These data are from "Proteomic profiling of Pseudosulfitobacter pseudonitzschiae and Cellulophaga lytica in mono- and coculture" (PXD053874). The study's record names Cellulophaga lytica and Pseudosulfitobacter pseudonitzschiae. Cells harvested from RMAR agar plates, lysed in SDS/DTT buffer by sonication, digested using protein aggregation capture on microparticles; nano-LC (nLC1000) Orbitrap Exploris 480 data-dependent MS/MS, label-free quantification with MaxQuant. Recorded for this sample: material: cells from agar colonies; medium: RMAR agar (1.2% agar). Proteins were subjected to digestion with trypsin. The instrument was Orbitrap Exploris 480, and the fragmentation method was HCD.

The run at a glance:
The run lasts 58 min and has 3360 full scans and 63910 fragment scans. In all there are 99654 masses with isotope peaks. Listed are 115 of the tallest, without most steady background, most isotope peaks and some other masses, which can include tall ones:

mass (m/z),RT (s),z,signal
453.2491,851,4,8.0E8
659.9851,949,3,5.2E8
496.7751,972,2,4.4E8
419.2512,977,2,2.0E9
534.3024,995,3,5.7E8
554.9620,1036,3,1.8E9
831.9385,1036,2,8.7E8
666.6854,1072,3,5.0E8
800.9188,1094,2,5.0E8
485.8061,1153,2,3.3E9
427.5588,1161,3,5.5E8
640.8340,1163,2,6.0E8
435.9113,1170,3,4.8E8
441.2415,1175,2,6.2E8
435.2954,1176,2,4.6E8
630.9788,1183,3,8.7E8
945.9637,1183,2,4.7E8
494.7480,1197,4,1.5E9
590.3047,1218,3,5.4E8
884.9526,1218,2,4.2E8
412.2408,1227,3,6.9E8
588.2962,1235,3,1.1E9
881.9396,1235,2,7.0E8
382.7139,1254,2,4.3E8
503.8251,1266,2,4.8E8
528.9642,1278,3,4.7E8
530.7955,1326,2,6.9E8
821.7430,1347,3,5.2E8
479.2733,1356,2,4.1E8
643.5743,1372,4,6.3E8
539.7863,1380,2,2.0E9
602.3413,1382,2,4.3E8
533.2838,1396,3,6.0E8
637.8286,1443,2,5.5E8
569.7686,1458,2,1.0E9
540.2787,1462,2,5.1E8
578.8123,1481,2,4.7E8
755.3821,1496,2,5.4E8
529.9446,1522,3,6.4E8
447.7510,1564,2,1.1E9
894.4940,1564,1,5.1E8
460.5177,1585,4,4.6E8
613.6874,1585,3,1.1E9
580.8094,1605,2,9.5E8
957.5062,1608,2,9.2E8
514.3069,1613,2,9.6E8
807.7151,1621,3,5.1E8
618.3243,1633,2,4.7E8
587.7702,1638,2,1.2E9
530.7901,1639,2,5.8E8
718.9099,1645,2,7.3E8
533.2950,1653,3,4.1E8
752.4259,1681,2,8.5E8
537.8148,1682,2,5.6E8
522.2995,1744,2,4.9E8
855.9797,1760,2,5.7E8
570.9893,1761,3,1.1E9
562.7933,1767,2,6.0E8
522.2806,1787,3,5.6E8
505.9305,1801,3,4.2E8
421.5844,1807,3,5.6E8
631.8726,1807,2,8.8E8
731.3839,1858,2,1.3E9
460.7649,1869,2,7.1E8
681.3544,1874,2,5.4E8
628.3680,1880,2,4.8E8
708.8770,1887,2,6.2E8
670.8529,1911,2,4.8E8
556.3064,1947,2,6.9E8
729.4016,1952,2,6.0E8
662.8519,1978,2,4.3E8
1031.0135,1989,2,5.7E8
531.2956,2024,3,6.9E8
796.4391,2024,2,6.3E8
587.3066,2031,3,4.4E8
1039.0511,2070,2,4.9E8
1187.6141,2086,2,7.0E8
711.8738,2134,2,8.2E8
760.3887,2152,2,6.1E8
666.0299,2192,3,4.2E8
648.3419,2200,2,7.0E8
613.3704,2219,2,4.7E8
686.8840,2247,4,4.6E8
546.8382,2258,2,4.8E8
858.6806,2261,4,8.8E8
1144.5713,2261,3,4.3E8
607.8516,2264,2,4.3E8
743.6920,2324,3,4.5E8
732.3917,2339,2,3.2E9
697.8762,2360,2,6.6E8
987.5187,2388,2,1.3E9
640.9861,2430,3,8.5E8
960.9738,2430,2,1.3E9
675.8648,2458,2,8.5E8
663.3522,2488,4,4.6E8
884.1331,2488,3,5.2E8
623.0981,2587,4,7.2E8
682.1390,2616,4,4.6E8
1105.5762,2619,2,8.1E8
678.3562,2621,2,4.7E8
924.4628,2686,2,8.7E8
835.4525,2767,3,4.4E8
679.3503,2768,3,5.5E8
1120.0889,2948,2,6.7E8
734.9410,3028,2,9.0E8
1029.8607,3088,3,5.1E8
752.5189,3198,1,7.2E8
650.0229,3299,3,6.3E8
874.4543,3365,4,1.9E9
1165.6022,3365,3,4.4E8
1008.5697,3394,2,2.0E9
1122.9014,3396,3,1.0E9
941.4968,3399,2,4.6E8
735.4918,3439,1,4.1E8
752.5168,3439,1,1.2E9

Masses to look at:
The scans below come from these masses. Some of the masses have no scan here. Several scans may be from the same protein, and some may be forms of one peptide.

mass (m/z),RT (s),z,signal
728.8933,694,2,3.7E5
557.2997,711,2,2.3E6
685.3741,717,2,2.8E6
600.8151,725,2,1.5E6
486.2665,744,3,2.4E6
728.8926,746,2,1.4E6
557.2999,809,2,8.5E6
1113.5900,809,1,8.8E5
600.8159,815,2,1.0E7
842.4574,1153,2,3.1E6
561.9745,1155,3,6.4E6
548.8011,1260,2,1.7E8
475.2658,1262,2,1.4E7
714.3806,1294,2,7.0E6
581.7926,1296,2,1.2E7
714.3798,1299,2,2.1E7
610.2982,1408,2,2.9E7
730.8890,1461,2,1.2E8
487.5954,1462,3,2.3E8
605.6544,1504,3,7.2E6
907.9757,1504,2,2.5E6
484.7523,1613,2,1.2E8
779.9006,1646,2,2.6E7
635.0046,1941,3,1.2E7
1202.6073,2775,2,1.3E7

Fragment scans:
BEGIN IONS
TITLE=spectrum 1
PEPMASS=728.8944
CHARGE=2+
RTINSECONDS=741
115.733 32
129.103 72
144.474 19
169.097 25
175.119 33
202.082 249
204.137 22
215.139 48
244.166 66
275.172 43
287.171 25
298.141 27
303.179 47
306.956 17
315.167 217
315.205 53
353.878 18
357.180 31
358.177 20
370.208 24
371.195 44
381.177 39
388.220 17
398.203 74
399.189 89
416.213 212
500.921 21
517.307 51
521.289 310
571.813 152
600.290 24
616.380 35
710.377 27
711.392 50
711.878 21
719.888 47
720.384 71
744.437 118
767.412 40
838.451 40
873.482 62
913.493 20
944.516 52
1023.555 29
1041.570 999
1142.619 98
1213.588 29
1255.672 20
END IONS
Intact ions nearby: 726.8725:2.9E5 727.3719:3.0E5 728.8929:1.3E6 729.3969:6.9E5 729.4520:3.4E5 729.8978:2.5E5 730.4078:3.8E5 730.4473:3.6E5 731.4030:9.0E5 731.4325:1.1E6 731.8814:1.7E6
Fragment assignments:
- y(2) +GK, 204.137
- y(3) +A, 275.172
- y(5) +NK, 517.307
- y(6) +V, 616.380
- y(8) +GA, 744.437
- y(9) +E, 873.482
- y(10) +A, 944.516
- y(11) +P, 1041.570
- y(11)++, 521.289
- y(12) +T, 1142.619
- y(12)++, 571.813
- b(2) +SN, 202.082
- b(3) +L, 315.167
- b(4) +T, 416.213
- y(1)-H2O, 129.103
- y(11)-H2O, 1023.555
- b(3)-NH3, 298.141
- b(4)-H2O, 398.203
- b(4)-NH3, 399.189
- a(3), 287.171
- a(4), 388.220
- parent-H2O++, 719.888
- parent-NH3++, 720.384
- int PA, 169.097
- int LT, 215.139
- int EGAV, 357.180
Proposed sequence: SNLTPAEGAVNKAGK
Probability: 99%
Source protein: Large ribosomal subunit protein uL15 (rplO, F0RF11)

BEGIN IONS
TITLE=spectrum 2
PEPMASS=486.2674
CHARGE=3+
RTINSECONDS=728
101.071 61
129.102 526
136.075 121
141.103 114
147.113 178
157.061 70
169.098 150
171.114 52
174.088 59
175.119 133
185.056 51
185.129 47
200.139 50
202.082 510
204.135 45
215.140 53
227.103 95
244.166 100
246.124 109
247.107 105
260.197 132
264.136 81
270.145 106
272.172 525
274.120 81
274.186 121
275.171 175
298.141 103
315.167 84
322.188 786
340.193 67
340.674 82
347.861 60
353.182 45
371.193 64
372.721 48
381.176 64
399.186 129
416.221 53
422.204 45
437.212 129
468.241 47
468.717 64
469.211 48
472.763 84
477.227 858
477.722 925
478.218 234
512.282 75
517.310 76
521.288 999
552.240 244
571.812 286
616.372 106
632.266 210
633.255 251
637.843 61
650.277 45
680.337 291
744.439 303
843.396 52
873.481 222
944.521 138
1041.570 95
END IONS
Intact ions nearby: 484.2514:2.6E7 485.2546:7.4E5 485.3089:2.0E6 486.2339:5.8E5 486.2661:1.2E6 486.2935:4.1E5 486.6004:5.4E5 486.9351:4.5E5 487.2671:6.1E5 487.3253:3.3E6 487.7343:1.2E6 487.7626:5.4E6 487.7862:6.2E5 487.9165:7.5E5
Same neutral mass as scan 1, in a different charge state and at about the same time. Recurring here: that scan's y(3), y(5), y(8), y(9), y(10), y(11), y(11)++ and y(12)++.
Fragment assignments:
- y(1) +K, 147.113
- y(2) +G, 204.135
- y(3) +A, 275.171
- y(5) +NK, 517.310
- y(8) +GAV, 744.439
- y(8)++, 372.721
- y(9) +E, 873.481
- y(10) +A, 944.521
- y(10)++, 472.763
- y(11) +P, 1041.570
- y(11)++, 521.288
- y(12)++ +T, 571.812
- b(2) +SN, 202.082
- b(3) +L, 315.167
- y(1)-H2O, 129.102
- y(11)-H2O++, 512.282
- b(2)-NH3, 185.056
- b(3)-NH3, 298.141
- b(4)-NH3, 399.186
- a(2), 174.088
- int TPA, 270.145
Proposed sequence: SNLTPAEGAVNKAGK
Probability: 90%
Source protein: Large ribosomal subunit protein uL15 (rplO, F0RF11)

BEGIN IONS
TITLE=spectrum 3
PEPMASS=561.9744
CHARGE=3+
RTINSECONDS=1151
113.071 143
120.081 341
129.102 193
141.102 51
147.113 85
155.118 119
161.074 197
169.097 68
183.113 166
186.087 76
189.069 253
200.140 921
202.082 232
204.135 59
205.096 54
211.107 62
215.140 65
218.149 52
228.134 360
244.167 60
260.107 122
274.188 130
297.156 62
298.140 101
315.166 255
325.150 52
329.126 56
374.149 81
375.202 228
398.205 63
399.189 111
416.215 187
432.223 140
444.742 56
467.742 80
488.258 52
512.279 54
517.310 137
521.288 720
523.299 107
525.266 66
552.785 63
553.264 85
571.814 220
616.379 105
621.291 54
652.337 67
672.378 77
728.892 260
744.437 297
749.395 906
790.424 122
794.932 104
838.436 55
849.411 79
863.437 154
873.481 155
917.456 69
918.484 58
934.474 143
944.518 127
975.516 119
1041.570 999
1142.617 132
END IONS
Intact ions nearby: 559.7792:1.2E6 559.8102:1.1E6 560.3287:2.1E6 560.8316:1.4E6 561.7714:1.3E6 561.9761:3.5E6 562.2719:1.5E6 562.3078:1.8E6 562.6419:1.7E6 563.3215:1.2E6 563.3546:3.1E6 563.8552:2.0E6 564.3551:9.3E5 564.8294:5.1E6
Compared with scan 2, the neutral mass is about 227.12 Da heavier. Shared peaks include that scan's y(2), y(5), y(8), y(9), y(10), y(11), y(11)++ and y(12)++.
Fragment assignments:
- y(1) +K, 147.113
- y(2) +G, 204.135
- y(5) +NKA, 517.310
- y(6) +V, 616.379
- y(8) +GA, 744.437
- y(9) +E, 873.481
- y(10) +A, 944.518
- y(11) +P, 1041.570
- y(11)++, 521.288
- y(12) +T, 1142.617
- y(12)++, 571.814
- y(15)++ +SNL, 728.892
- b(2) +NL, 228.134
- b(3) +S, 315.166
- y(1)-H2O, 129.102
- y(11)-H2O++, 512.279
- b(2)-NH3, 211.107
- b(3)-H2O, 297.156
- b(3)-NH3, 298.140
- b(5)-NH3, 525.266
- a(2), 200.140
- int PA-CO, 141.102
- int PA, 169.097
- int SN, 202.082
- int LT, 215.140
- int TPAE, 399.189
- int SNLT, 416.215
Proposed sequence: NLSNLTPAEGAVNKAGK
Probability: 99%
Source protein: Large ribosomal subunit protein uL15 (rplO, F0RF11)

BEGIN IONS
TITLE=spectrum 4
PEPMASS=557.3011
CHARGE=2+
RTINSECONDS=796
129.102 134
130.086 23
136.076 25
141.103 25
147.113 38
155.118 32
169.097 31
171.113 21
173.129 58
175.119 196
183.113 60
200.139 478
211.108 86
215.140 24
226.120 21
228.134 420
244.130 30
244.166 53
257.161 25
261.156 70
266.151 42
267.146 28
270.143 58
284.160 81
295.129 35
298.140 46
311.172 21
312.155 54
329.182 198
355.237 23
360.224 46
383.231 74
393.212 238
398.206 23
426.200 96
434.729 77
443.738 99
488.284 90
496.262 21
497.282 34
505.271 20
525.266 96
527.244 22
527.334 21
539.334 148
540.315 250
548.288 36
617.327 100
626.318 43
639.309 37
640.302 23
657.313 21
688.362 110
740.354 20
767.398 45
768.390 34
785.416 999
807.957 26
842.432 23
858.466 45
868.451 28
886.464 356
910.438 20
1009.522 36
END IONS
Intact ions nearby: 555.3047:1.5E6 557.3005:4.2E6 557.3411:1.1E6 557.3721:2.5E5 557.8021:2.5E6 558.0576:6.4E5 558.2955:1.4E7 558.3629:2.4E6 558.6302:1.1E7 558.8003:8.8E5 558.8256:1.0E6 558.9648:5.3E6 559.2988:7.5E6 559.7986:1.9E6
Against scan 3, the neutral mass is about 570.31 Da lighter. The peaks in common include that scan's b(2) and y(1). Shifted by that mass, divided by the ion's charge: scan 3's y(15)++ to 443.738 (y(9)++ here).
Fragment assignments:
- y(1) +K, 147.113
- y(2) +N, 261.156
- y(3) +V, 360.224
- y(5) +GA, 488.284
- y(6) +E, 617.327
- y(7) +A, 688.362
- y(8) +P, 785.416
- y(8)++, 393.212
- y(9) +T, 886.464
- y(9)++, 443.738
- b(2) +NL, 228.134
- b(3) +T, 329.182
- b(6) +PAE, 626.318
- y(1)-H2O, 129.102
- y(1)-NH3, 130.086
- y(2)-NH3, 244.130
- y(8)-NH3, 768.390
- y(9)-H2O, 868.451
- y(9)-H2O++, 434.729
- b(2)-NH3, 211.108
- b(3)-H2O, 311.172
- b(3)-NH3, 312.155
- a(2), 200.139
- int PA-CO, 141.103
- int PA, 169.097
- int AV, 171.113
- int LT, 215.140
- int TPA, 270.143
- int PAE, 298.140
- int LTPA, 383.231
- int PAEGA, 426.200
- int PAEGAV, 525.266
Proposed sequence: NLTPAEGAVNK
Probability: 99%
Source protein: Large ribosomal subunit protein uL15 (rplO, F0RF11)

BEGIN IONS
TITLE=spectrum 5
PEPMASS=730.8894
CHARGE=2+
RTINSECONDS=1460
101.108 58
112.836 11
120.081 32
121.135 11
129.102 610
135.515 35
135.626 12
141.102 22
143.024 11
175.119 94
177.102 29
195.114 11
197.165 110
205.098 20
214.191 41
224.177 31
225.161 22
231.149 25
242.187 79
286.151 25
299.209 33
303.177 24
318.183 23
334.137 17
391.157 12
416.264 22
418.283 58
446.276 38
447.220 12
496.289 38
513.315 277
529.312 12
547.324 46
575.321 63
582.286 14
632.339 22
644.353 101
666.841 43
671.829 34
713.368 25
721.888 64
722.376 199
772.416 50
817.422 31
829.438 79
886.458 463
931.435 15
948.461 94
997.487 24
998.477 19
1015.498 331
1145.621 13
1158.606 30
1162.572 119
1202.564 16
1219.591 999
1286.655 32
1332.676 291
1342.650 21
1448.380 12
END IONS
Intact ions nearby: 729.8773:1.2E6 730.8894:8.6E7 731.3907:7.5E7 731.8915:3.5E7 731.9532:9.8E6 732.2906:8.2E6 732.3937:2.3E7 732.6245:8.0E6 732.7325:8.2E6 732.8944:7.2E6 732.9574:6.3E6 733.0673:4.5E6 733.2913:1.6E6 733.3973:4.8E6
Fragment assignments:
- y(1) +R, 175.119
- y(2) +Q, 303.177
- y(3) +L, 416.264
- y(4) +P, 513.315
- y(5) +M, 644.353
- y(6) +Q, 772.416
- y(7) +G, 829.438
- y(8) +G, 886.458
- y(9) +E, 1015.498
- y(10) +F, 1162.572
- y(11) +G, 1219.591
- y(12) +I, 1332.676
- y(12)++, 666.841
- b(2) +KI, 242.187
- b(3) +G, 299.209
- b(4) +F, 446.276
- b(5) +E, 575.321
- b(6) +G, 632.339
- b(8) +GQ, 817.422
- b(9) +M, 948.461
- b(11) +PL, 1158.606
- b(12) +Q, 1286.655
- y(2)-NH3, 286.151
- y(4)-NH3, 496.289
- y(9)-H2O, 997.487
- y(9)-NH3, 998.477
- y(11)-NH3, 1202.564
- b(2)-H2O, 224.177
- b(2)-NH3, 225.161
- b(9)-NH3, 931.435
- a(1), 101.108
- a(2), 214.191
- a(4), 418.283
- a(5), 547.324
- parent-H2O++, 721.888
- parent-NH3++, 722.376
- int GF-CO, 177.102
- int GF, 205.098
- int IGF, 318.183
- F immonium, 120.081
Proposed sequence: KIGFEGGQMPLQR
Probability: 99%
Source protein: Large ribosomal subunit protein uL15 (rplO, F0RF11)

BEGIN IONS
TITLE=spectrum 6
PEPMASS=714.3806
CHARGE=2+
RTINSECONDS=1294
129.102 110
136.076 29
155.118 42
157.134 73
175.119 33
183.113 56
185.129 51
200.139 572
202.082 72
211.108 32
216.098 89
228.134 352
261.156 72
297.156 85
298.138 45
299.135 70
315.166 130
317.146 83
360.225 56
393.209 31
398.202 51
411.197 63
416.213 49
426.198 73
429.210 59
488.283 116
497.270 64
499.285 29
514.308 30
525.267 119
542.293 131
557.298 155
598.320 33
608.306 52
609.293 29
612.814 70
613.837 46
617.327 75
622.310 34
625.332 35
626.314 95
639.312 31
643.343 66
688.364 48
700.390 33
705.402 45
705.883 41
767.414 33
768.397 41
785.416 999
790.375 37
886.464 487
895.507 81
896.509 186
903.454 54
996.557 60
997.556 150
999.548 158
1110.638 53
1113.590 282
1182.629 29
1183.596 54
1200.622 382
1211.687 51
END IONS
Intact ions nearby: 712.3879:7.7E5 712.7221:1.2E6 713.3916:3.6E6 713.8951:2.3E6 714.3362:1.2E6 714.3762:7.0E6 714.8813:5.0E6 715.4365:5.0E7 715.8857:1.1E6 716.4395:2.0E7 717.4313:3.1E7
Relative to scan 3, the neutral mass is about 256.15 Da lighter. Recurring here: scan 3's b(2) and b(3). Shifted by that mass: scan 3's y(5) to 261.156 (y(2) here), y(6) to 360.225 (y(3) here), y(8) to 488.283 (y(5) here), y(9) to 617.327 (y(6) here), y(10) to 688.364 (y(7) here).
Fragment assignments:
- y(2) +NK, 261.156
- y(3) +V, 360.225
- y(5) +GA, 488.283
- y(6) +E, 617.327
- y(7) +A, 688.364
- y(8) +P, 785.416
- y(8)++, 393.209
- y(9) +T, 886.464
- y(10) +L, 999.548
- y(11) +N, 1113.590
- y(11)++, 557.298
- y(12) +S, 1200.622
- b(2) +NL, 228.134
- b(3) +S, 315.166
- b(4) +N, 429.210
- b(5) +L, 542.293
- b(6) +T, 643.343
- y(1)-H2O, 129.102
- y(12)-NH3, 1183.596
- b(2)-NH3, 211.108
- b(3)-H2O, 297.156
- b(3)-NH3, 298.138
- b(4)-H2O, 411.197
- b(5)-NH3, 525.267
- b(6)-H2O, 625.332
- b(6)-NH3, 626.314
- a(2), 200.139
- int SN, 202.082
- int SNLT, 416.213
- int PAEGA, 426.198
Proposed sequence: NLSNLTPAEGAVNK
Probability: 99%
Source protein: Large ribosomal subunit protein uL15 (rplO, F0RF11)

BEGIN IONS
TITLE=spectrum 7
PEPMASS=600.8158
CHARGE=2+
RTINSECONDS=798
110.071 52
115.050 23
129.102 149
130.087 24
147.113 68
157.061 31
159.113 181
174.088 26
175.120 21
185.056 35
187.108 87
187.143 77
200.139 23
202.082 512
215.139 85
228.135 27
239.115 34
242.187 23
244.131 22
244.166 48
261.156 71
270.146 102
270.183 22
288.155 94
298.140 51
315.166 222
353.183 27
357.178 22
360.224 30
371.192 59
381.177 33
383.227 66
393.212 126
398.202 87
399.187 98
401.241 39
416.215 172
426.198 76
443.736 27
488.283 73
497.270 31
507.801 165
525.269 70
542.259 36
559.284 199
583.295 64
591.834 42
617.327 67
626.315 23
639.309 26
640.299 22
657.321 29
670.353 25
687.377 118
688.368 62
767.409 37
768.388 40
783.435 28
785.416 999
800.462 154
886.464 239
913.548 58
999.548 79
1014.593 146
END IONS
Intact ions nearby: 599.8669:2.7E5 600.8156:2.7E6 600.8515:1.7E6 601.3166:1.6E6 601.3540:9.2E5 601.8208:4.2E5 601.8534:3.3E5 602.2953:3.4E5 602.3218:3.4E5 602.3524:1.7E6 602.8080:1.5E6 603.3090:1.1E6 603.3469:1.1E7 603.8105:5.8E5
Against scan 4, this peptide measures about 87.03 Da heavier. Shared peaks include that scan's y(3), y(5), y(6), y(7), y(8), y(8)++, y(9) and y(9)++. Moved by the same mass: scan 4's b(2) to 315.166 (b(3) here), b(3) to 416.215 (b(4) here).
Fragment assignments:
- y(1) +K, 147.113
- y(2) +N, 261.156
- y(3) +V, 360.224
- y(5) +GA, 488.283
- y(6) +E, 617.327
- y(7) +A, 688.368
- y(8) +P, 785.416
- y(8)++, 393.212
- y(9) +T, 886.464
- y(9)++, 443.736
- y(10) +L, 999.548
- b(2) +SN, 202.082
- b(3) +L, 315.166
- b(4) +T, 416.215
- y(1)-H2O, 129.102
- y(1)-NH3, 130.087
- y(2)-NH3, 244.131
- y(7)-H2O, 670.353
- y(8)-H2O, 767.409
- y(8)-NH3, 768.388
- b(2)-NH3, 185.056
- b(3)-NH3, 298.140
- b(4)-H2O, 398.202
- b(4)-NH3, 399.187
- a(2), 174.088
- int LT-CO, 187.143
- int NL-CO, 200.139
- int LT, 215.139
- int NL, 228.135
- int TPA, 270.146
- int EGAV, 357.178
- int LTPA, 383.227
- int PAEGA, 426.198
- int PAEGAV, 525.269
Proposed sequence: SNLTPAEGAVNK
Probability: 99%
Source protein: Large ribosomal subunit protein uL15 (rplO, F0RF11)

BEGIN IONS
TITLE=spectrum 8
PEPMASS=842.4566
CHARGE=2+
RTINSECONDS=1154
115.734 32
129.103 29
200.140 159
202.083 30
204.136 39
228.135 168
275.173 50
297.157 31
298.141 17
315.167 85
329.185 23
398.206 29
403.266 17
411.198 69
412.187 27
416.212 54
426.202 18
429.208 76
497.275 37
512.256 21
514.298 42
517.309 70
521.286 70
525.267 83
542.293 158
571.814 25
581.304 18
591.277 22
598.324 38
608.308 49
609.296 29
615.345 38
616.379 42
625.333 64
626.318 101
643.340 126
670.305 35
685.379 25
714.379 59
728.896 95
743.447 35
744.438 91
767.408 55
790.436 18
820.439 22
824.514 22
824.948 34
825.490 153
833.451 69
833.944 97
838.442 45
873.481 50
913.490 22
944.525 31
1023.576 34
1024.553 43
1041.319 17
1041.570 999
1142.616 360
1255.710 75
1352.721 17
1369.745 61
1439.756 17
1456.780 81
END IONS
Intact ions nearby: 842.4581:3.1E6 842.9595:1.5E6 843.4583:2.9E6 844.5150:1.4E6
The same neutral mass as scan 3, at another charge and at about the same time. Recurring here: scan 3's y(8), y(9), y(10), y(11), y(11)++, y(12), y(12)++ and y(15)++.
Fragment assignments:
- y(2) +GK, 204.136
- y(3) +A, 275.173
- y(4) +K, 403.266
- y(5) +N, 517.309
- y(6) +V, 616.379
- y(8) +GA, 744.438
- y(9) +E, 873.481
- y(10) +A, 944.525
- y(11) +P, 1041.570
- y(11)++, 521.286
- y(12) +T, 1142.616
- y(12)++, 571.814
- y(13) +L, 1255.710
- y(14) +N, 1369.745
- y(14)++, 685.379
- y(15) +S, 1456.780
- y(15)++, 728.896
- b(2) +NL, 228.135
- b(3) +S, 315.167
- b(4) +N, 429.208
- b(5) +L, 542.293
- b(6) +T, 643.340
- y(1)-H2O, 129.103
- y(11)-H2O, 1023.576
- y(11)-NH3, 1024.553
- y(14)-NH3, 1352.721
- y(15)-NH3, 1439.756
- b(3)-H2O, 297.157
- b(3)-NH3, 298.141
- b(4)-H2O, 411.198
- b(4)-NH3, 412.187
- b(5)-NH3, 525.267
- b(6)-H2O, 625.333
- b(6)-NH3, 626.318
- a(2), 200.140
- a(5), 514.298
- a(6), 615.345
- parent-H2O++, 833.451
- parent-NH3++, 833.944
- int SN, 202.083
- int NLT, 329.185
- int SNLT, 416.212
- int PAEGA, 426.202
Proposed sequence: NLSNLTPAEGAVNKAGK
Probability: 99%
Source protein: Large ribosomal subunit protein uL15 (rplO, F0RF11)

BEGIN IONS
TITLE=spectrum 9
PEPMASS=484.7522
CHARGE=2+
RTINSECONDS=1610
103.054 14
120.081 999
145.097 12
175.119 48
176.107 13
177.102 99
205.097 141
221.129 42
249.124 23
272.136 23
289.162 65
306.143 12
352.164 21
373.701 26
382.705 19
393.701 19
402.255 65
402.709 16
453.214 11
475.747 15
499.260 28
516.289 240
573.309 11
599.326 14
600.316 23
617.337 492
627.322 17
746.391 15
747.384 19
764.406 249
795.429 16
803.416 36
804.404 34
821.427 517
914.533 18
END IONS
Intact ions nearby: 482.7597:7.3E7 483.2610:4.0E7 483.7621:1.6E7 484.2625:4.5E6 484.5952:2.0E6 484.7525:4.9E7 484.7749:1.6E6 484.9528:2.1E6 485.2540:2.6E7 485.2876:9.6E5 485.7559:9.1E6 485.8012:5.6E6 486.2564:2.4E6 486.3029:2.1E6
Fragment assignments:
- y(1) +R, 175.119
- y(2) +N, 289.162
- y(4) +NI, 516.289
- y(5) +T, 617.337
- y(6) +F, 764.406
- y(6)++, 382.705
- y(7) +G, 821.427
- b(2) +FG, 205.097
- b(3) +F, 352.164
- b(4) +T, 453.214
- y(2)-NH3, 272.136
- y(4)-NH3, 499.260
- y(5)-H2O, 599.326
- y(5)-NH3, 600.316
- y(6)-H2O, 746.391
- y(6)-NH3, 747.384
- y(6)-H2O++, 373.701
- y(7)-H2O, 803.416
- y(7)-NH3, 804.404
- a(2), 177.102
- parent-H2O++, 475.747
- int FT-CO, 221.129
- int FT, 249.124
- int GFT, 306.143
- F immonium, 120.081
Proposed sequence: FGFTNINR
Probability: 99%
Source protein: Large ribosomal subunit protein uL15 (rplO, F0RF11)

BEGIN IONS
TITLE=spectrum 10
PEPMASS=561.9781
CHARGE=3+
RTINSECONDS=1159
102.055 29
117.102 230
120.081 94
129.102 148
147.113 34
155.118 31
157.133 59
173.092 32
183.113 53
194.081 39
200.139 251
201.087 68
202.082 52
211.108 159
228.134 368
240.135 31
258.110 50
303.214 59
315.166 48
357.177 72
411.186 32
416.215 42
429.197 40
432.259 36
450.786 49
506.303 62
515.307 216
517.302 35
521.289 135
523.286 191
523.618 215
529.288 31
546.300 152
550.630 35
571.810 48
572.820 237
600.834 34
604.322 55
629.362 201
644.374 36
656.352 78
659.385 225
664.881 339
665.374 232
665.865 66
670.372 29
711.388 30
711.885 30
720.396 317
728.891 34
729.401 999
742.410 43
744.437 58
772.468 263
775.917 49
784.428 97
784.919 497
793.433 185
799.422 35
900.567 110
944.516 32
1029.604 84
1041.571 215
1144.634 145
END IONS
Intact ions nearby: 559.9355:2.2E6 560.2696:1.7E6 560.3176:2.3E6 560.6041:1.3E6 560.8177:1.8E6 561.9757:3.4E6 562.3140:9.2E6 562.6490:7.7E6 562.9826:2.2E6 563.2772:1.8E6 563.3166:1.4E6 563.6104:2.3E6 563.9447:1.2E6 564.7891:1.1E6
Same precursor as scan 3 and at about the same time. The peaks in common include that scan's b(3), y(1), y(8), y(10), y(11), y(11)++, y(12)++ and y(15)++.
Fragment assignments:
- y(1) +K, 147.113
- y(8), 744.437
- y(10) +AE, 944.516
- y(11) +P, 1041.571
- y(11)++, 521.289
- y(12)++ +T, 571.810
- y(15)++ +SNL, 728.891
- b(2) +NL, 228.134
- b(3) +S, 315.166
- y(1)-H2O, 129.102
- b(2)-NH3, 211.108
- a(2), 200.139
- int AEG, 258.110
- int EGAV, 357.177
- int SNLT, 416.215
- E immonium, 102.055
Proposed sequence: NLSNLTPAEGAVNKAGK
Probability: 90%
Source protein: Large ribosomal subunit protein uL15 (rplO, F0RF11)

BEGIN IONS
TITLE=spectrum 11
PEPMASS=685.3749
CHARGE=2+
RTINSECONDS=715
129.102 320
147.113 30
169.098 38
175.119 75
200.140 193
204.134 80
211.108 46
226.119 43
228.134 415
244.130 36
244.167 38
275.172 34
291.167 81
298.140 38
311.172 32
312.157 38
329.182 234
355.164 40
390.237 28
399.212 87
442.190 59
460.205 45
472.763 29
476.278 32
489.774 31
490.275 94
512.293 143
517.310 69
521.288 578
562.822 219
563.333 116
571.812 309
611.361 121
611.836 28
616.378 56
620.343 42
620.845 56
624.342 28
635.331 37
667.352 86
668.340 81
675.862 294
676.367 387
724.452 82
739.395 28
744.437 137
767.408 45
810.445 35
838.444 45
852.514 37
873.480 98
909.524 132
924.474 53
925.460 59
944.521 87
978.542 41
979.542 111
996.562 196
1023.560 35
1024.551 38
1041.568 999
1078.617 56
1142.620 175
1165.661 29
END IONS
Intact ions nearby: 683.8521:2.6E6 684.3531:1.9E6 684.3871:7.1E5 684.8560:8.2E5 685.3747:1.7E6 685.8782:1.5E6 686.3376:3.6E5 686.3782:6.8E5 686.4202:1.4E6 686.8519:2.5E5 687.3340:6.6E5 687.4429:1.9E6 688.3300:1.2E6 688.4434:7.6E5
Relative to scan 1, the neutral mass is about 87.04 Da lighter. The peaks in common include scan 1's y(6), y(8), y(9), y(10), y(11), y(11)++, y(12) and y(12)++. Shifted by that mass: scan 1's b(3) to 228.134 (b(2) here), b(4) to 329.182 (b(3) here).
Fragment assignments:
- y(1) +K, 147.113
- y(2) +G, 204.134
- y(3) +A, 275.172
- y(5) +NK, 517.310
- y(6) +V, 616.378
- y(8) +GA, 744.437
- y(9) +E, 873.480
- y(10) +A, 944.521
- y(10)++, 472.763
- y(11) +P, 1041.568
- y(11)++, 521.288
- y(12) +T, 1142.620
- y(12)++, 571.812
- b(2) +NL, 228.134
- b(3) +T, 329.182
- y(1)-H2O, 129.102
- y(11)-H2O, 1023.560
- y(11)-NH3, 1024.551
- b(2)-NH3, 211.108
- b(3)-H2O, 311.172
- b(3)-NH3, 312.157
- a(2), 200.140
- parent-H2O++, 676.367
- int PA, 169.098
- int PAE, 298.140
- int PAEG, 355.164
Proposed sequence: NLTPAEGAVNKAGK
Probability: 99%
Source protein: Large ribosomal subunit protein uL15 (rplO, F0RF11)

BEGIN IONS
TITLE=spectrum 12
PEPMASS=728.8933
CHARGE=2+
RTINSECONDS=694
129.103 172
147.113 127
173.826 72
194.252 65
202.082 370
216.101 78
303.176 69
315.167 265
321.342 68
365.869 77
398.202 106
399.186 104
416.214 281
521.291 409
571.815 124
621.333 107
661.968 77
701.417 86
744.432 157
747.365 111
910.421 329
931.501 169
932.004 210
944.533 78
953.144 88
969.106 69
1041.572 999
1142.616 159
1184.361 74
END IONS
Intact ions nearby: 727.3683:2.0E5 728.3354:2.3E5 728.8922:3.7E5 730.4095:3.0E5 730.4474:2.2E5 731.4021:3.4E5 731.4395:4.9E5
The same precursor as scan 1. Recurring here: that scan's b(3), b(4), y(8), y(10), y(11), y(11)++, y(12) and y(12)++.
Fragment assignments:
- y(1) +K, 147.113
- y(8), 744.432
- y(10) +AE, 944.533
- y(11) +P, 1041.572
- y(11)++, 521.291
- y(12) +T, 1142.616
- y(12)++, 571.815
- b(2) +SN, 202.082
- b(3) +L, 315.167
- b(4) +T, 416.214
- y(1)-H2O, 129.103
- b(4)-H2O, 398.202
- b(4)-NH3, 399.186
Proposed sequence: SNLTPAEGAVNKAGK
Probability: 90%
Source protein: Large ribosomal subunit protein uL15 (rplO, F0RF11)

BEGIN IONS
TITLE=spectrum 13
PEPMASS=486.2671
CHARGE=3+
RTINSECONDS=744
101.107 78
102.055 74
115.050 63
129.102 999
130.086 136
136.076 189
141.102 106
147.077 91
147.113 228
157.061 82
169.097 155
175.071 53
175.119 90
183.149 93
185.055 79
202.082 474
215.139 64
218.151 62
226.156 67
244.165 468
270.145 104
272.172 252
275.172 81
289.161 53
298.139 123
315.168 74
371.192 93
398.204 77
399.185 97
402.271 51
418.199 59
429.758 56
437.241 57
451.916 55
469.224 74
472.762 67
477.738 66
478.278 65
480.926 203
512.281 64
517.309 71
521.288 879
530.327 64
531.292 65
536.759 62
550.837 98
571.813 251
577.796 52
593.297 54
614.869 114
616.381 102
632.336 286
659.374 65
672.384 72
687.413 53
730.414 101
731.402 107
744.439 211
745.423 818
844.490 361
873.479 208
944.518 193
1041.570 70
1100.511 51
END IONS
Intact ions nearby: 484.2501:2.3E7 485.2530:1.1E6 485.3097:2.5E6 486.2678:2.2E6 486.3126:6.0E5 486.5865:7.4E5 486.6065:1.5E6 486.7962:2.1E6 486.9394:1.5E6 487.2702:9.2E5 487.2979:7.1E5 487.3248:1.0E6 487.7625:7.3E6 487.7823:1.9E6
Same precursor as scan 2 and at about the same time. Shared peaks include scan 2's y(5), y(8), y(9), y(10), y(10)++, y(11), y(11)++ and y(12)++.
Fragment assignments:
- y(1) +K, 147.113
- y(3) +AG, 275.172
- y(5) +NK, 517.309
- y(6) +V, 616.381
- y(7) +A, 687.413
- y(8) +G, 744.439
- y(9) +E, 873.479
- y(9)++, 437.241
- y(10) +A, 944.518
- y(10)++, 472.762
- y(11) +P, 1041.570
- y(11)++, 521.288
- y(12)++ +T, 571.813
- b(2) +SN, 202.082
- b(3) +L, 315.168
- y(1)-H2O, 129.102
- y(1)-NH3, 130.086
- y(11)-H2O++, 512.281
- b(2)-NH3, 185.055
- b(3)-NH3, 298.139
- b(4)-H2O, 398.204
- b(4)-NH3, 399.185
- int TPA, 270.145
- K immonium, 101.107
- E immonium, 102.055
Proposed sequence: SNLTPAEGAVNKAGK
Probability: 99%
Source protein: Large ribosomal subunit protein uL15 (rplO, F0RF11)

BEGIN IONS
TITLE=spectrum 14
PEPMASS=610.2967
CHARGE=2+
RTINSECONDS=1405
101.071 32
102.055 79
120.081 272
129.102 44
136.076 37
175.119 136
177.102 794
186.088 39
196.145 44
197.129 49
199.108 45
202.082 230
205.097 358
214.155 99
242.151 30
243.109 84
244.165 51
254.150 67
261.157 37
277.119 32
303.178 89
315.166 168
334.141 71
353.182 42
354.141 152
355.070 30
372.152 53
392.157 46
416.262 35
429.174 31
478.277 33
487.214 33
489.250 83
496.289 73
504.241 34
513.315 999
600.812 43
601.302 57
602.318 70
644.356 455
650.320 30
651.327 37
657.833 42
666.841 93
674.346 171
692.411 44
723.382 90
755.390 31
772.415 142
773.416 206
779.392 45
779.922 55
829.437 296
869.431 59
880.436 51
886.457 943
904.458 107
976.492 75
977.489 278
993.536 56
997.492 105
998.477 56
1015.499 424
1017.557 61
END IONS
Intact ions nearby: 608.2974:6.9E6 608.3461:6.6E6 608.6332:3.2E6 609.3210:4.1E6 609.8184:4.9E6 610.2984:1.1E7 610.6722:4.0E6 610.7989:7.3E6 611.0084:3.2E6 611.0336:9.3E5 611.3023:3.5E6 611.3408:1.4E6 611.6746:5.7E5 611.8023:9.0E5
Against scan 5, the neutral mass is about 241.19 Da lighter. Recurring here: scan 5's y(2), y(3), y(4), y(5), y(6), y(7), y(8) and y(9). Moved by the same mass: scan 5's b(4) to 205.097 (b(2) here), b(5) to 334.141 (b(3) here).
Fragment assignments:
- y(1) +R, 175.119
- y(2) +Q, 303.178
- y(3) +L, 416.262
- y(4) +P, 513.315
- y(5) +M, 644.356
- y(6) +Q, 772.415
- y(7) +G, 829.437
- y(8) +G, 886.457
- y(9) +E, 1015.499
- b(2) +GF, 205.097
- b(3) +E, 334.141
- y(4)-NH3, 496.289
- y(6)-NH3, 755.390
- y(8)-NH3, 869.431
- y(9)-H2O, 997.492
- y(9)-NH3, 998.477
- a(2), 177.102
- int GQ, 186.088
- int LQ-CO, 214.155
- int LQ, 242.151
- int GGQ, 243.109
- int FE, 277.119
- int EGGQ, 372.152
- Q immonium, 101.071
- E immonium, 102.055
- F immonium, 120.081
Proposed sequence: GFEGGQMPLQR
Probability: 90%
Source protein: Large ribosomal subunit protein uL15 (rplO, F0RF11)

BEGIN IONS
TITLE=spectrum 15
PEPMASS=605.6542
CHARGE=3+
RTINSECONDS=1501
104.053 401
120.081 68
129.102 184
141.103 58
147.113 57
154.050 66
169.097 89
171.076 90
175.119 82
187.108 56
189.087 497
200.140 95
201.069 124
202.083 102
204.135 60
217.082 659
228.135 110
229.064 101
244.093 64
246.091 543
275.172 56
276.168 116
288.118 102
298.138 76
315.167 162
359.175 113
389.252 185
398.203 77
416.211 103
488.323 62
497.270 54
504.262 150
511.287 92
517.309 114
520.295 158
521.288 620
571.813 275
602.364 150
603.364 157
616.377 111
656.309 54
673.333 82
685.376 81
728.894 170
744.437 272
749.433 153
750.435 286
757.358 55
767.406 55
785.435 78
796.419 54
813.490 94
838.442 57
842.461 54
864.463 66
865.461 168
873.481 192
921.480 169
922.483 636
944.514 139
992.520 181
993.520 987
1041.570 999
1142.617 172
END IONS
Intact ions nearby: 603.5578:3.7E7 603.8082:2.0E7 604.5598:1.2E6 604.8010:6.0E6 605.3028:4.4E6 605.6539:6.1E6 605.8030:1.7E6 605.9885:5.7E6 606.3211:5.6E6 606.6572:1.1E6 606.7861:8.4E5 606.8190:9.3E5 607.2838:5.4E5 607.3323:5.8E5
Relative to scan 10, this peptide measures about 131.03 Da heavier. Recurring here: scan 10's y(1), y(8), y(10), y(11), y(11)++, y(12)++ and y(15)++.
Fragment assignments:
- y(1) +K, 147.113
- y(2) +G, 204.135
- y(3) +A, 275.172
- y(5) +NK, 517.309
- y(6) +V, 616.377
- y(8) +GA, 744.437
- y(9) +E, 873.481
- y(10) +A, 944.514
- y(11) +P, 1041.570
- y(11)++, 521.288
- y(12) +T, 1142.617
- y(12)++, 571.813
- y(14)++ +NL, 685.376
- y(15)++ +S, 728.894
- y(16)++ +L, 785.435
- y(17)++ +N, 842.461
- b(2) +MN, 246.091
- b(3) +L, 359.175
- b(6) +SNL, 673.333
- y(1)-H2O, 129.102
- y(2)-NH3, 187.108
- b(2)-NH3, 229.064
- b(6)-NH3, 656.309
- b(7)-NH3, 757.358
- int PA-CO, 141.103
- int PA, 169.097
- int KA, 200.140
- int SN, 202.083
- int NL, 228.135
- int PAE, 298.138
- int NLS, 315.167
- M immonium, 104.053
Proposed sequence: MNLSNLTPAEGAVNKAGK
Probability: 99%
Source protein: Large ribosomal subunit protein uL15 (rplO, F0RF11)
Probably mixed in: SEAGDFNVITR, 2+, precursor 604.80. Ions: y(1) 175.119, b(2) 217.082, y(2) 276.168, b(3) 288.118, y(3) 389.252, y(4) 488.323, y(5) 602.364, y(6) 749.433, y(7) 864.463, y(8) 921.480, y(9) 992.520

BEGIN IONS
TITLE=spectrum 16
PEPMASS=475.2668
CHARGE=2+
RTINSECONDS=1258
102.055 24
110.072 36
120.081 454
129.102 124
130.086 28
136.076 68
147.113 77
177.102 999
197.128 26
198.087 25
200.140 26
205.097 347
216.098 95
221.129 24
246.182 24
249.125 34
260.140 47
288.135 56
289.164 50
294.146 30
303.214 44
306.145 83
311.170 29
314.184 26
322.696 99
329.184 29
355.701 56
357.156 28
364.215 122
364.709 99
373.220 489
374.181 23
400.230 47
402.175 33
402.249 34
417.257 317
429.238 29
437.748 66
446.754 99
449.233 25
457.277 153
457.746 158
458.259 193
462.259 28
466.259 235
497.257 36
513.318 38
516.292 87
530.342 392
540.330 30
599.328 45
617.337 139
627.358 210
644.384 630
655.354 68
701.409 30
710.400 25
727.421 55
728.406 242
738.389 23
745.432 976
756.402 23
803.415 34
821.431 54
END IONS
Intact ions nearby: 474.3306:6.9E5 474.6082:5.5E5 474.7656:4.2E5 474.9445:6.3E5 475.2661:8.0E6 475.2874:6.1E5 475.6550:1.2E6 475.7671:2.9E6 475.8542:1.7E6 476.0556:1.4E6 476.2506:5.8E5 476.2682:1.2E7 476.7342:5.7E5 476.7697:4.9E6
Fragment assignments:
- y(1) +K, 147.113
- y(2) +R, 303.214
- y(3) +N, 417.257
- y(4) +I, 530.342
- y(5) +N, 644.384
- y(5)++, 322.696
- y(6) +T, 745.432
- y(6)++, 373.220
- y(7)++ +F, 446.754
- b(2) +GF, 205.097
- b(3) +T, 306.145
- b(7), 803.415
- y(1)-H2O, 129.102
- y(1)-NH3, 130.086
- y(3)-NH3, 400.230
- y(4)-NH3, 513.318
- y(5)-NH3, 627.358
- y(5)-NH3++, 314.184
- y(6)-H2O, 727.421
- y(6)-NH3, 728.406
- y(6)-H2O++, 364.215
- y(6)-NH3++, 364.709
- y(7)-H2O++, 437.748
- b(3)-H2O, 288.135
- b(4)-H2O, 402.175
- a(2), 177.102
- parent-H2O++, 466.259
- int TN-H2O, 198.087
- int TN, 216.098
- int FT-CO, 221.129
- int FT, 249.125
- int TNI-H2O, 311.170
- int TNI, 329.184
- F immonium, 120.081
Proposed sequence: GFTNINRK
Probability: 99%
Source protein: Large ribosomal subunit protein uL15 (rplO, F0RF11)

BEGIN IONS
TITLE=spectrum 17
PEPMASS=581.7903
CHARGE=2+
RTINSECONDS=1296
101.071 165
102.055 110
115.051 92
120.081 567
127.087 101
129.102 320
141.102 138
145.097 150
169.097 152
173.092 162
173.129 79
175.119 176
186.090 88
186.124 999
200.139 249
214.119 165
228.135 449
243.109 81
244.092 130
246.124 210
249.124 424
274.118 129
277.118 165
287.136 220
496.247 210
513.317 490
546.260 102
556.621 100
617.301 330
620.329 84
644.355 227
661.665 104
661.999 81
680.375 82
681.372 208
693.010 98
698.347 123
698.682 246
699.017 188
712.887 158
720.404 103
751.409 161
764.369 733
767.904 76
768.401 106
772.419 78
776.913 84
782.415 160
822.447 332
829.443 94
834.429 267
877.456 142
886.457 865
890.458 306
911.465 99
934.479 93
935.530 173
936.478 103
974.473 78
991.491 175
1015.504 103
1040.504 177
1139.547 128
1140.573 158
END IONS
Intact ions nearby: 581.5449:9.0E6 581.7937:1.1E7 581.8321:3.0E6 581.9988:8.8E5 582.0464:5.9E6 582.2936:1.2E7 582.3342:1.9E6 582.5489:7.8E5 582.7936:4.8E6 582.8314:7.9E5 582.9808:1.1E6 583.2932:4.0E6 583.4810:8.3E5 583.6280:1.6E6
Relative to scan 14, the neutral mass is about 57.01 Da lighter. Recurring here: that scan's y(1), y(4), y(5), y(6), y(7), y(8) and y(9).
Fragment assignments:
- y(1) +R, 175.119
- y(4) +PLQ, 513.317
- y(5) +M, 644.355
- y(6) +Q, 772.419
- y(7) +G, 829.443
- y(8) +G, 886.457
- y(9) +E, 1015.504
- b(2) +FE, 277.118
- a(2), 249.124
- int GGQ, 243.109
- int EGG, 244.092
- Q immonium, 101.071
- E immonium, 102.055
- F immonium, 120.081
Proposed sequence: FEGGQMPLQR
Probability: 99%
Source protein: Large ribosomal subunit protein uL15 (rplO, F0RF11)

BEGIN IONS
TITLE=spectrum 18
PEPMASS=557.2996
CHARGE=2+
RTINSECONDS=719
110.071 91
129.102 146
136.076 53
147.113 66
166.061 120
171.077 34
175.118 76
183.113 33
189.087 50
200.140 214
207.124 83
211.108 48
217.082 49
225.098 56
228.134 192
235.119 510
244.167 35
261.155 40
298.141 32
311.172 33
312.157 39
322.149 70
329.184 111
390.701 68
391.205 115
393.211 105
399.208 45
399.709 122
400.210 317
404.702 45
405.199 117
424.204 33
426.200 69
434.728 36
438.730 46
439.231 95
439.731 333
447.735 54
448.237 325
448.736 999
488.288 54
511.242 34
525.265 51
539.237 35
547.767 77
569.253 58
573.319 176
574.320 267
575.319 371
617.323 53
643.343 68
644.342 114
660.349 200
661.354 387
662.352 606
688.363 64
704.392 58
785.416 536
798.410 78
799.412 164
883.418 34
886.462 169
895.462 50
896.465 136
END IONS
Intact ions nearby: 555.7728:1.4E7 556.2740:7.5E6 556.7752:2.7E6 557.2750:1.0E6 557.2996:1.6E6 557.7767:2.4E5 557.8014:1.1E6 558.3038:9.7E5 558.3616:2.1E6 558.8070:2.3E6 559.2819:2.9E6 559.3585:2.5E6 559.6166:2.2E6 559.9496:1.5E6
The same precursor as scan 4. The peaks in common include scan 4's y(1), y(2), y(5), y(6), y(7), y(8), y(8)++ and y(9).
Fragment assignments:
- y(1) +K, 147.113
- y(2) +N, 261.155
- y(5) +GAV, 488.288
- y(6) +E, 617.323
- y(7) +A, 688.363
- y(8) +P, 785.416
- y(8)++, 393.211
- y(9) +T, 886.462
- b(2) +NL, 228.134
- b(3) +T, 329.184
- y(1)-H2O, 129.102
- y(9)-H2O++, 434.728
- b(2)-NH3, 211.108
- b(3)-H2O, 311.172
- b(3)-NH3, 312.157
- a(2), 200.140
Proposed sequence: NLTPAEGAVNK
Probability: 99%
Source protein: Large ribosomal subunit protein uL15 (rplO, F0RF11)

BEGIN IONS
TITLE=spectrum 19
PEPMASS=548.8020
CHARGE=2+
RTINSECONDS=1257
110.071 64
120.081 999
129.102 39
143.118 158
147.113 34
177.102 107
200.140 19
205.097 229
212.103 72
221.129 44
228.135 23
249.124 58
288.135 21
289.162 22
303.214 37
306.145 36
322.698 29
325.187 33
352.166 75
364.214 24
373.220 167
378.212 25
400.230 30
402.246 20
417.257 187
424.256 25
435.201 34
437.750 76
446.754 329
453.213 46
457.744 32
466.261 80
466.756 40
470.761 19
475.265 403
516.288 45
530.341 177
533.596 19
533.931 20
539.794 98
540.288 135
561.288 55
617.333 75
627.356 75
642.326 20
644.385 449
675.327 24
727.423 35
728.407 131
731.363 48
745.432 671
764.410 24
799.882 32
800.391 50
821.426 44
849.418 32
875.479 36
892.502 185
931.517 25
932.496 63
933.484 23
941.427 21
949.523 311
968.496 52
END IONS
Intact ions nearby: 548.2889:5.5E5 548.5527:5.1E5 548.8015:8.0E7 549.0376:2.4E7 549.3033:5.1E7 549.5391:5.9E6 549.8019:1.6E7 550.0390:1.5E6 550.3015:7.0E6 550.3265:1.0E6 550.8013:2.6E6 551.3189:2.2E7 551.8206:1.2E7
Against scan 9, this peptide measures about 128.10 Da heavier. Recurring here: that scan's b(2), b(3) and b(4). Moved by the same mass: scan 9's y(1) to 303.214 (y(2) here), y(2) to 417.257 (y(3) here), y(4) to 644.385 (y(5) here), y(5) to 745.432 (y(6) here), y(6) to 892.502 (y(7) here).
Fragment assignments:
- y(1) +K, 147.113
- y(2) +R, 303.214
- y(3) +N, 417.257
- y(4) +I, 530.341
- y(5) +N, 644.385
- y(5)++, 322.698
- y(6) +T, 745.432
- y(6)++, 373.220
- y(7) +F, 892.502
- y(7)++, 446.754
- y(8) +G, 949.523
- y(8)++, 475.265
- b(2) +FG, 205.097
- b(3) +F, 352.166
- b(4) +T, 453.213
- y(1)-H2O, 129.102
- y(3)-NH3, 400.230
- y(5)-NH3, 627.356
- y(6)-H2O, 727.423
- y(6)-NH3, 728.407
- y(6)-H2O++, 364.214
- y(7)-NH3, 875.479
- y(7)-H2O++, 437.750
- y(8)-H2O, 931.517
- y(8)-NH3, 932.496
- y(8)-H2O++, 466.261
- y(8)-NH3++, 466.756
- b(4)-H2O, 435.201
- a(2), 177.102
- parent-H2O++, 539.794
- parent-NH3++, 540.288
- int NI-CO, 200.140
- int FT-CO, 221.129
- int NI, 228.135
- int FT, 249.124
- int GFT-H2O, 288.135
- int GFT, 306.145
- F immonium, 120.081
Proposed sequence: FGFTNINRK
Probability: 99%
Source protein: Large ribosomal subunit protein uL15 (rplO, F0RF11)

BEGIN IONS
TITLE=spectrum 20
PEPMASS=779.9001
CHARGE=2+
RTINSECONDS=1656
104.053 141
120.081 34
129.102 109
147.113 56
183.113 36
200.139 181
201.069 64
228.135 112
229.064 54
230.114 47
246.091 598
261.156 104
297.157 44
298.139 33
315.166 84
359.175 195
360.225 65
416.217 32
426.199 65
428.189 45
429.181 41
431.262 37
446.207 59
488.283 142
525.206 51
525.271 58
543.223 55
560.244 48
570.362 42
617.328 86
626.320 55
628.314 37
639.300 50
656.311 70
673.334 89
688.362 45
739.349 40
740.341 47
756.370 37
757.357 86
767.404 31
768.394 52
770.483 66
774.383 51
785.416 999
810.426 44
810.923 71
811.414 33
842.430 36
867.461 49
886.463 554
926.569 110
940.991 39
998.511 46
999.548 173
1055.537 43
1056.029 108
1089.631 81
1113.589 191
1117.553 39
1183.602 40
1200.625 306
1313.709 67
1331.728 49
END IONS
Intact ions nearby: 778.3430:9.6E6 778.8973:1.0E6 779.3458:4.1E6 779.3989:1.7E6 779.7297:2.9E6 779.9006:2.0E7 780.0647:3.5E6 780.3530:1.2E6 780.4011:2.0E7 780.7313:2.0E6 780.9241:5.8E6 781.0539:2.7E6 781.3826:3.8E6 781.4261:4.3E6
Relative to scan 6, this peptide measures about 131.04 Da heavier. The peaks in common include scan 6's y(5), y(6), y(7), y(8), y(9), y(10), y(11) and y(12). Moved by the same mass: scan 6's b(2) to 359.175 (b(3) here), b(3) to 446.207 (b(4) here), b(4) to 560.244 (b(5) here), b(5) to 673.334 (b(6) here), b(6) to 774.383 (b(7) here).
Fragment assignments:
- y(1) +K, 147.113
- y(2) +N, 261.156
- y(3) +V, 360.225
- y(4) +A, 431.262
- y(5) +G, 488.283
- y(6) +E, 617.328
- y(7) +A, 688.362
- y(8) +P, 785.416
- y(9) +T, 886.463
- y(10) +L, 999.548
- y(11) +N, 1113.589
- y(12) +S, 1200.625
- y(13) +L, 1313.709
- b(2) +MN, 246.091
- b(3) +L, 359.175
- b(4) +S, 446.207
- b(5) +N, 560.244
- b(6) +L, 673.334
- b(7) +T, 774.383
- y(1)-H2O, 129.102
- y(8)-H2O, 767.404
- y(8)-NH3, 768.394
- y(12)-NH3, 1183.602
- b(2)-NH3, 229.064
- b(4)-NH3, 429.181
- b(5)-NH3, 543.223
- b(6)-NH3, 656.311
- b(7)-H2O, 756.370
- b(7)-NH3, 757.357
- int NL-CO, 200.139
- int NL, 228.135
- int NLS-H2O, 297.157
- int PAE, 298.139
- int NLS, 315.166
- int SNLT, 416.217
- int PAEGA, 426.199
- M immonium, 104.053
Proposed sequence: MNLSNLTPAEGAVNK
Probability: 99%
Source protein: Large ribosomal subunit protein uL15 (rplO, F0RF11)

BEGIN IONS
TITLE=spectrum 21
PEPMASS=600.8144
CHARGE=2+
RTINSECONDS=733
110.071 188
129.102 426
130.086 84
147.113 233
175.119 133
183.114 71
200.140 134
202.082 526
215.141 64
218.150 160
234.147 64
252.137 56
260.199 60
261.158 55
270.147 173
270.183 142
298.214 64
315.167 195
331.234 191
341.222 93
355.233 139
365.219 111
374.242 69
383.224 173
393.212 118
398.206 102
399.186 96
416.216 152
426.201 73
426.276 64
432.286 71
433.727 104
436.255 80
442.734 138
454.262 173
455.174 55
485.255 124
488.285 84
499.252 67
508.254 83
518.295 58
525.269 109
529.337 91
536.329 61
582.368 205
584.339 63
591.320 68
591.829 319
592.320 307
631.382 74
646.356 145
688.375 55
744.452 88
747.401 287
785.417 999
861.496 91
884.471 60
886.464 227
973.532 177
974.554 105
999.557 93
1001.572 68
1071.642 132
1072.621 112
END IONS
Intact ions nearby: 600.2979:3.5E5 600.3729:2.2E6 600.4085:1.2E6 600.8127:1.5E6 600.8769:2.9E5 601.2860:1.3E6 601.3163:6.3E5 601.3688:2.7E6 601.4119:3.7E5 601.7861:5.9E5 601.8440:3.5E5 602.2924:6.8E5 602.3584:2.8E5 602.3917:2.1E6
The same precursor as scan 7. Recurring here: that scan's b(4), y(1), y(2), y(5), y(8), y(8)++, y(9) and y(10).
Fragment assignments:
- y(1) +K, 147.113
- y(2) +N, 261.158
- y(5) +GAV, 488.285
- y(8) +PAE, 785.417
- y(8)++, 393.212
- y(9) +T, 886.464
- y(10) +L, 999.557
- b(2) +SN, 202.082
- b(3) +L, 315.167
- b(4) +T, 416.216
- y(1)-H2O, 129.102
- y(1)-NH3, 130.086
- b(4)-H2O, 398.206
- b(4)-NH3, 399.186
- int TPA-H2O, 252.137
- int TPA, 270.147
- int PAEGA, 426.201
- int PAEGAV, 525.269
Proposed sequence: SNLTPAEGAVNK
Probability: 99%
Source protein: Large ribosomal subunit protein uL15 (rplO, F0RF11)

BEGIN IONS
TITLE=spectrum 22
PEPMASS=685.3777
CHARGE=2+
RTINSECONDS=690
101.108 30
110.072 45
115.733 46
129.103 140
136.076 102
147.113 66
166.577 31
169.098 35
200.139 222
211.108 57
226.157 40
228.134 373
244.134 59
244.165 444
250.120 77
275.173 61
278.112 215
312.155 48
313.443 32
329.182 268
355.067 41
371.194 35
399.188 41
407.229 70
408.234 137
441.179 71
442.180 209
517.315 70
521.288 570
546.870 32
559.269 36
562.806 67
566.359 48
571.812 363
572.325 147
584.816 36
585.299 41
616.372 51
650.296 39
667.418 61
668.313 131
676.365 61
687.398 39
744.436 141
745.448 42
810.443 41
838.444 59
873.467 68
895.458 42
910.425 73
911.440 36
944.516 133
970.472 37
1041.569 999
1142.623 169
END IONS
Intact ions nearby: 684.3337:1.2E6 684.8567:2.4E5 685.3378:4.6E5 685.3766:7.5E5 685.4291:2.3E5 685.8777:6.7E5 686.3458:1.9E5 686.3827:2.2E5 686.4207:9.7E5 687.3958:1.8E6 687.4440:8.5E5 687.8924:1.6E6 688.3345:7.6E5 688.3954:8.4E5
The same precursor as scan 11 and at about the same time. Shared peaks include that scan's y(3), y(6), y(8), y(10), y(11), y(11)++, y(12) and y(12)++.
Fragment assignments:
- y(1) +K, 147.113
- y(3) +AG, 275.173
- y(6) +VNK, 616.372
- y(8) +GA, 744.436
- y(10) +AE, 944.516
- y(11) +P, 1041.569
- y(11)++, 521.288
- y(12) +T, 1142.623
- y(12)++, 571.812
- b(2) +NL, 228.134
- b(3) +T, 329.182
- y(1)-H2O, 129.103
- y(12)-H2O++, 562.806
- b(2)-NH3, 211.108
- b(3)-NH3, 312.155
- a(2), 200.139
- parent-H2O++, 676.365
- int PA, 169.098
- int TPAE, 399.188
- K immonium, 101.108
Proposed sequence: NLTPAEGAVNKAGK
Probability: 99%
Source protein: Large ribosomal subunit protein uL15 (rplO, F0RF11)

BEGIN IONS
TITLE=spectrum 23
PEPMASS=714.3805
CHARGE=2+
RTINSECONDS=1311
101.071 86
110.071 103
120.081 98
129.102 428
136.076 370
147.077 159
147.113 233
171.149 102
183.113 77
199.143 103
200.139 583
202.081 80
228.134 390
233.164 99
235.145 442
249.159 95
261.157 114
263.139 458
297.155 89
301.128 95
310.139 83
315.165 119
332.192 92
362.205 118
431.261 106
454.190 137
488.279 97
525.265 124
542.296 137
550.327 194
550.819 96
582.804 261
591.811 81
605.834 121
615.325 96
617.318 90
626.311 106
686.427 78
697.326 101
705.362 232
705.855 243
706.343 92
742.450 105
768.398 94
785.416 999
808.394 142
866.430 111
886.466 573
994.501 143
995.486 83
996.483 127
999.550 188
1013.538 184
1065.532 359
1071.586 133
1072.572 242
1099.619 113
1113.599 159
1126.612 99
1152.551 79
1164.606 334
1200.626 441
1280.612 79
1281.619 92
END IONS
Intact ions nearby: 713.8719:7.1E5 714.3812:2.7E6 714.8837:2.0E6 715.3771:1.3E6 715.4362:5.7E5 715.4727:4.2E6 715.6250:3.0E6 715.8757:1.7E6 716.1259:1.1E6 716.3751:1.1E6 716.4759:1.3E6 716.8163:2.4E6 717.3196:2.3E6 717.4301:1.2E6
The same precursor as scan 6 and at about the same time. Recurring here: that scan's y(2), y(5), y(6), y(8), y(9), y(10), y(11) and y(12).
Fragment assignments:
- y(1) +K, 147.113
- y(2) +N, 261.157
- y(4) +AV, 431.261
- y(5) +G, 488.279
- y(6) +E, 617.318
- y(8) +PA, 785.416
- y(9) +T, 886.466
- y(10) +L, 999.550
- y(11) +N, 1113.599
- y(12) +S, 1200.626
- b(2) +NL, 228.134
- b(3) +S, 315.165
- b(5) +NL, 542.296
- b(13), 1281.619
- y(1)-H2O, 129.102
- y(8)-NH3, 768.398
- y(12)-H2O++, 591.811
- b(3)-H2O, 297.155
- b(5)-NH3, 525.265
- b(6)-NH3, 626.311
- a(2), 200.139
- parent-H2O++, 705.362
- parent-NH3++, 705.855
- int SN, 202.081
Proposed sequence: NLSNLTPAEGAVNK
Probability: 99%
Source protein: Large ribosomal subunit protein uL15 (rplO, F0RF11)

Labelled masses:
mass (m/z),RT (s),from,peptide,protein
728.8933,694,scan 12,SNLTPAEGAVNKAGK,rplO
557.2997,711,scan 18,NLTPAEGAVNK,rplO
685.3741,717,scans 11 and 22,NLTPAEGAVNKAGK,rplO
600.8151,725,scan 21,SNLTPAEGAVNK,rplO
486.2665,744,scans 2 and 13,SNLTPAEGAVNKAGK,rplO
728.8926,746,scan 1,SNLTPAEGAVNKAGK,rplO
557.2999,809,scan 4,NLTPAEGAVNK,rplO
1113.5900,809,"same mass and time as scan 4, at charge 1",NLTPAEGAVNK,rplO
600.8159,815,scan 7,SNLTPAEGAVNK,rplO
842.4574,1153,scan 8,NLSNLTPAEGAVNKAGK,rplO
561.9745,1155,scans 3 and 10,NLSNLTPAEGAVNKAGK,rplO
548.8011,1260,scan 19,FGFTNINRK,rplO
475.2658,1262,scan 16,GFTNINRK,rplO
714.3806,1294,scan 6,NLSNLTPAEGAVNK,rplO
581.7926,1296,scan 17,FEGGQMPLQR,rplO
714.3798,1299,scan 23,NLSNLTPAEGAVNK,rplO
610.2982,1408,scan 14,GFEGGQMPLQR,rplO
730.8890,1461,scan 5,KIGFEGGQMPLQR,rplO
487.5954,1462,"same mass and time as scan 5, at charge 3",KIGFEGGQMPLQR,rplO
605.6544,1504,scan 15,MNLSNLTPAEGAVNKAGK,rplO
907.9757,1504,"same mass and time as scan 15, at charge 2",MNLSNLTPAEGAVNKAGK,rplO
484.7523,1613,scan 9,FGFTNINR,rplO
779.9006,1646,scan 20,MNLSNLTPAEGAVNK,rplO
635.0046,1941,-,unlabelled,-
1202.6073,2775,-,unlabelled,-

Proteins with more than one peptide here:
- Scans 1, 2, 3, 4, 5, 6, 7, 8, 9, 10, 11, 12, 13, 14, 15, 16, 17, 18, 19, 20, 21, 22 and 23: 14 peptides of Large ribosomal subunit protein uL15 (rplO, F0RF11). These scans cover residues 1-18, 48-60 and 65-73 of its 150 residues.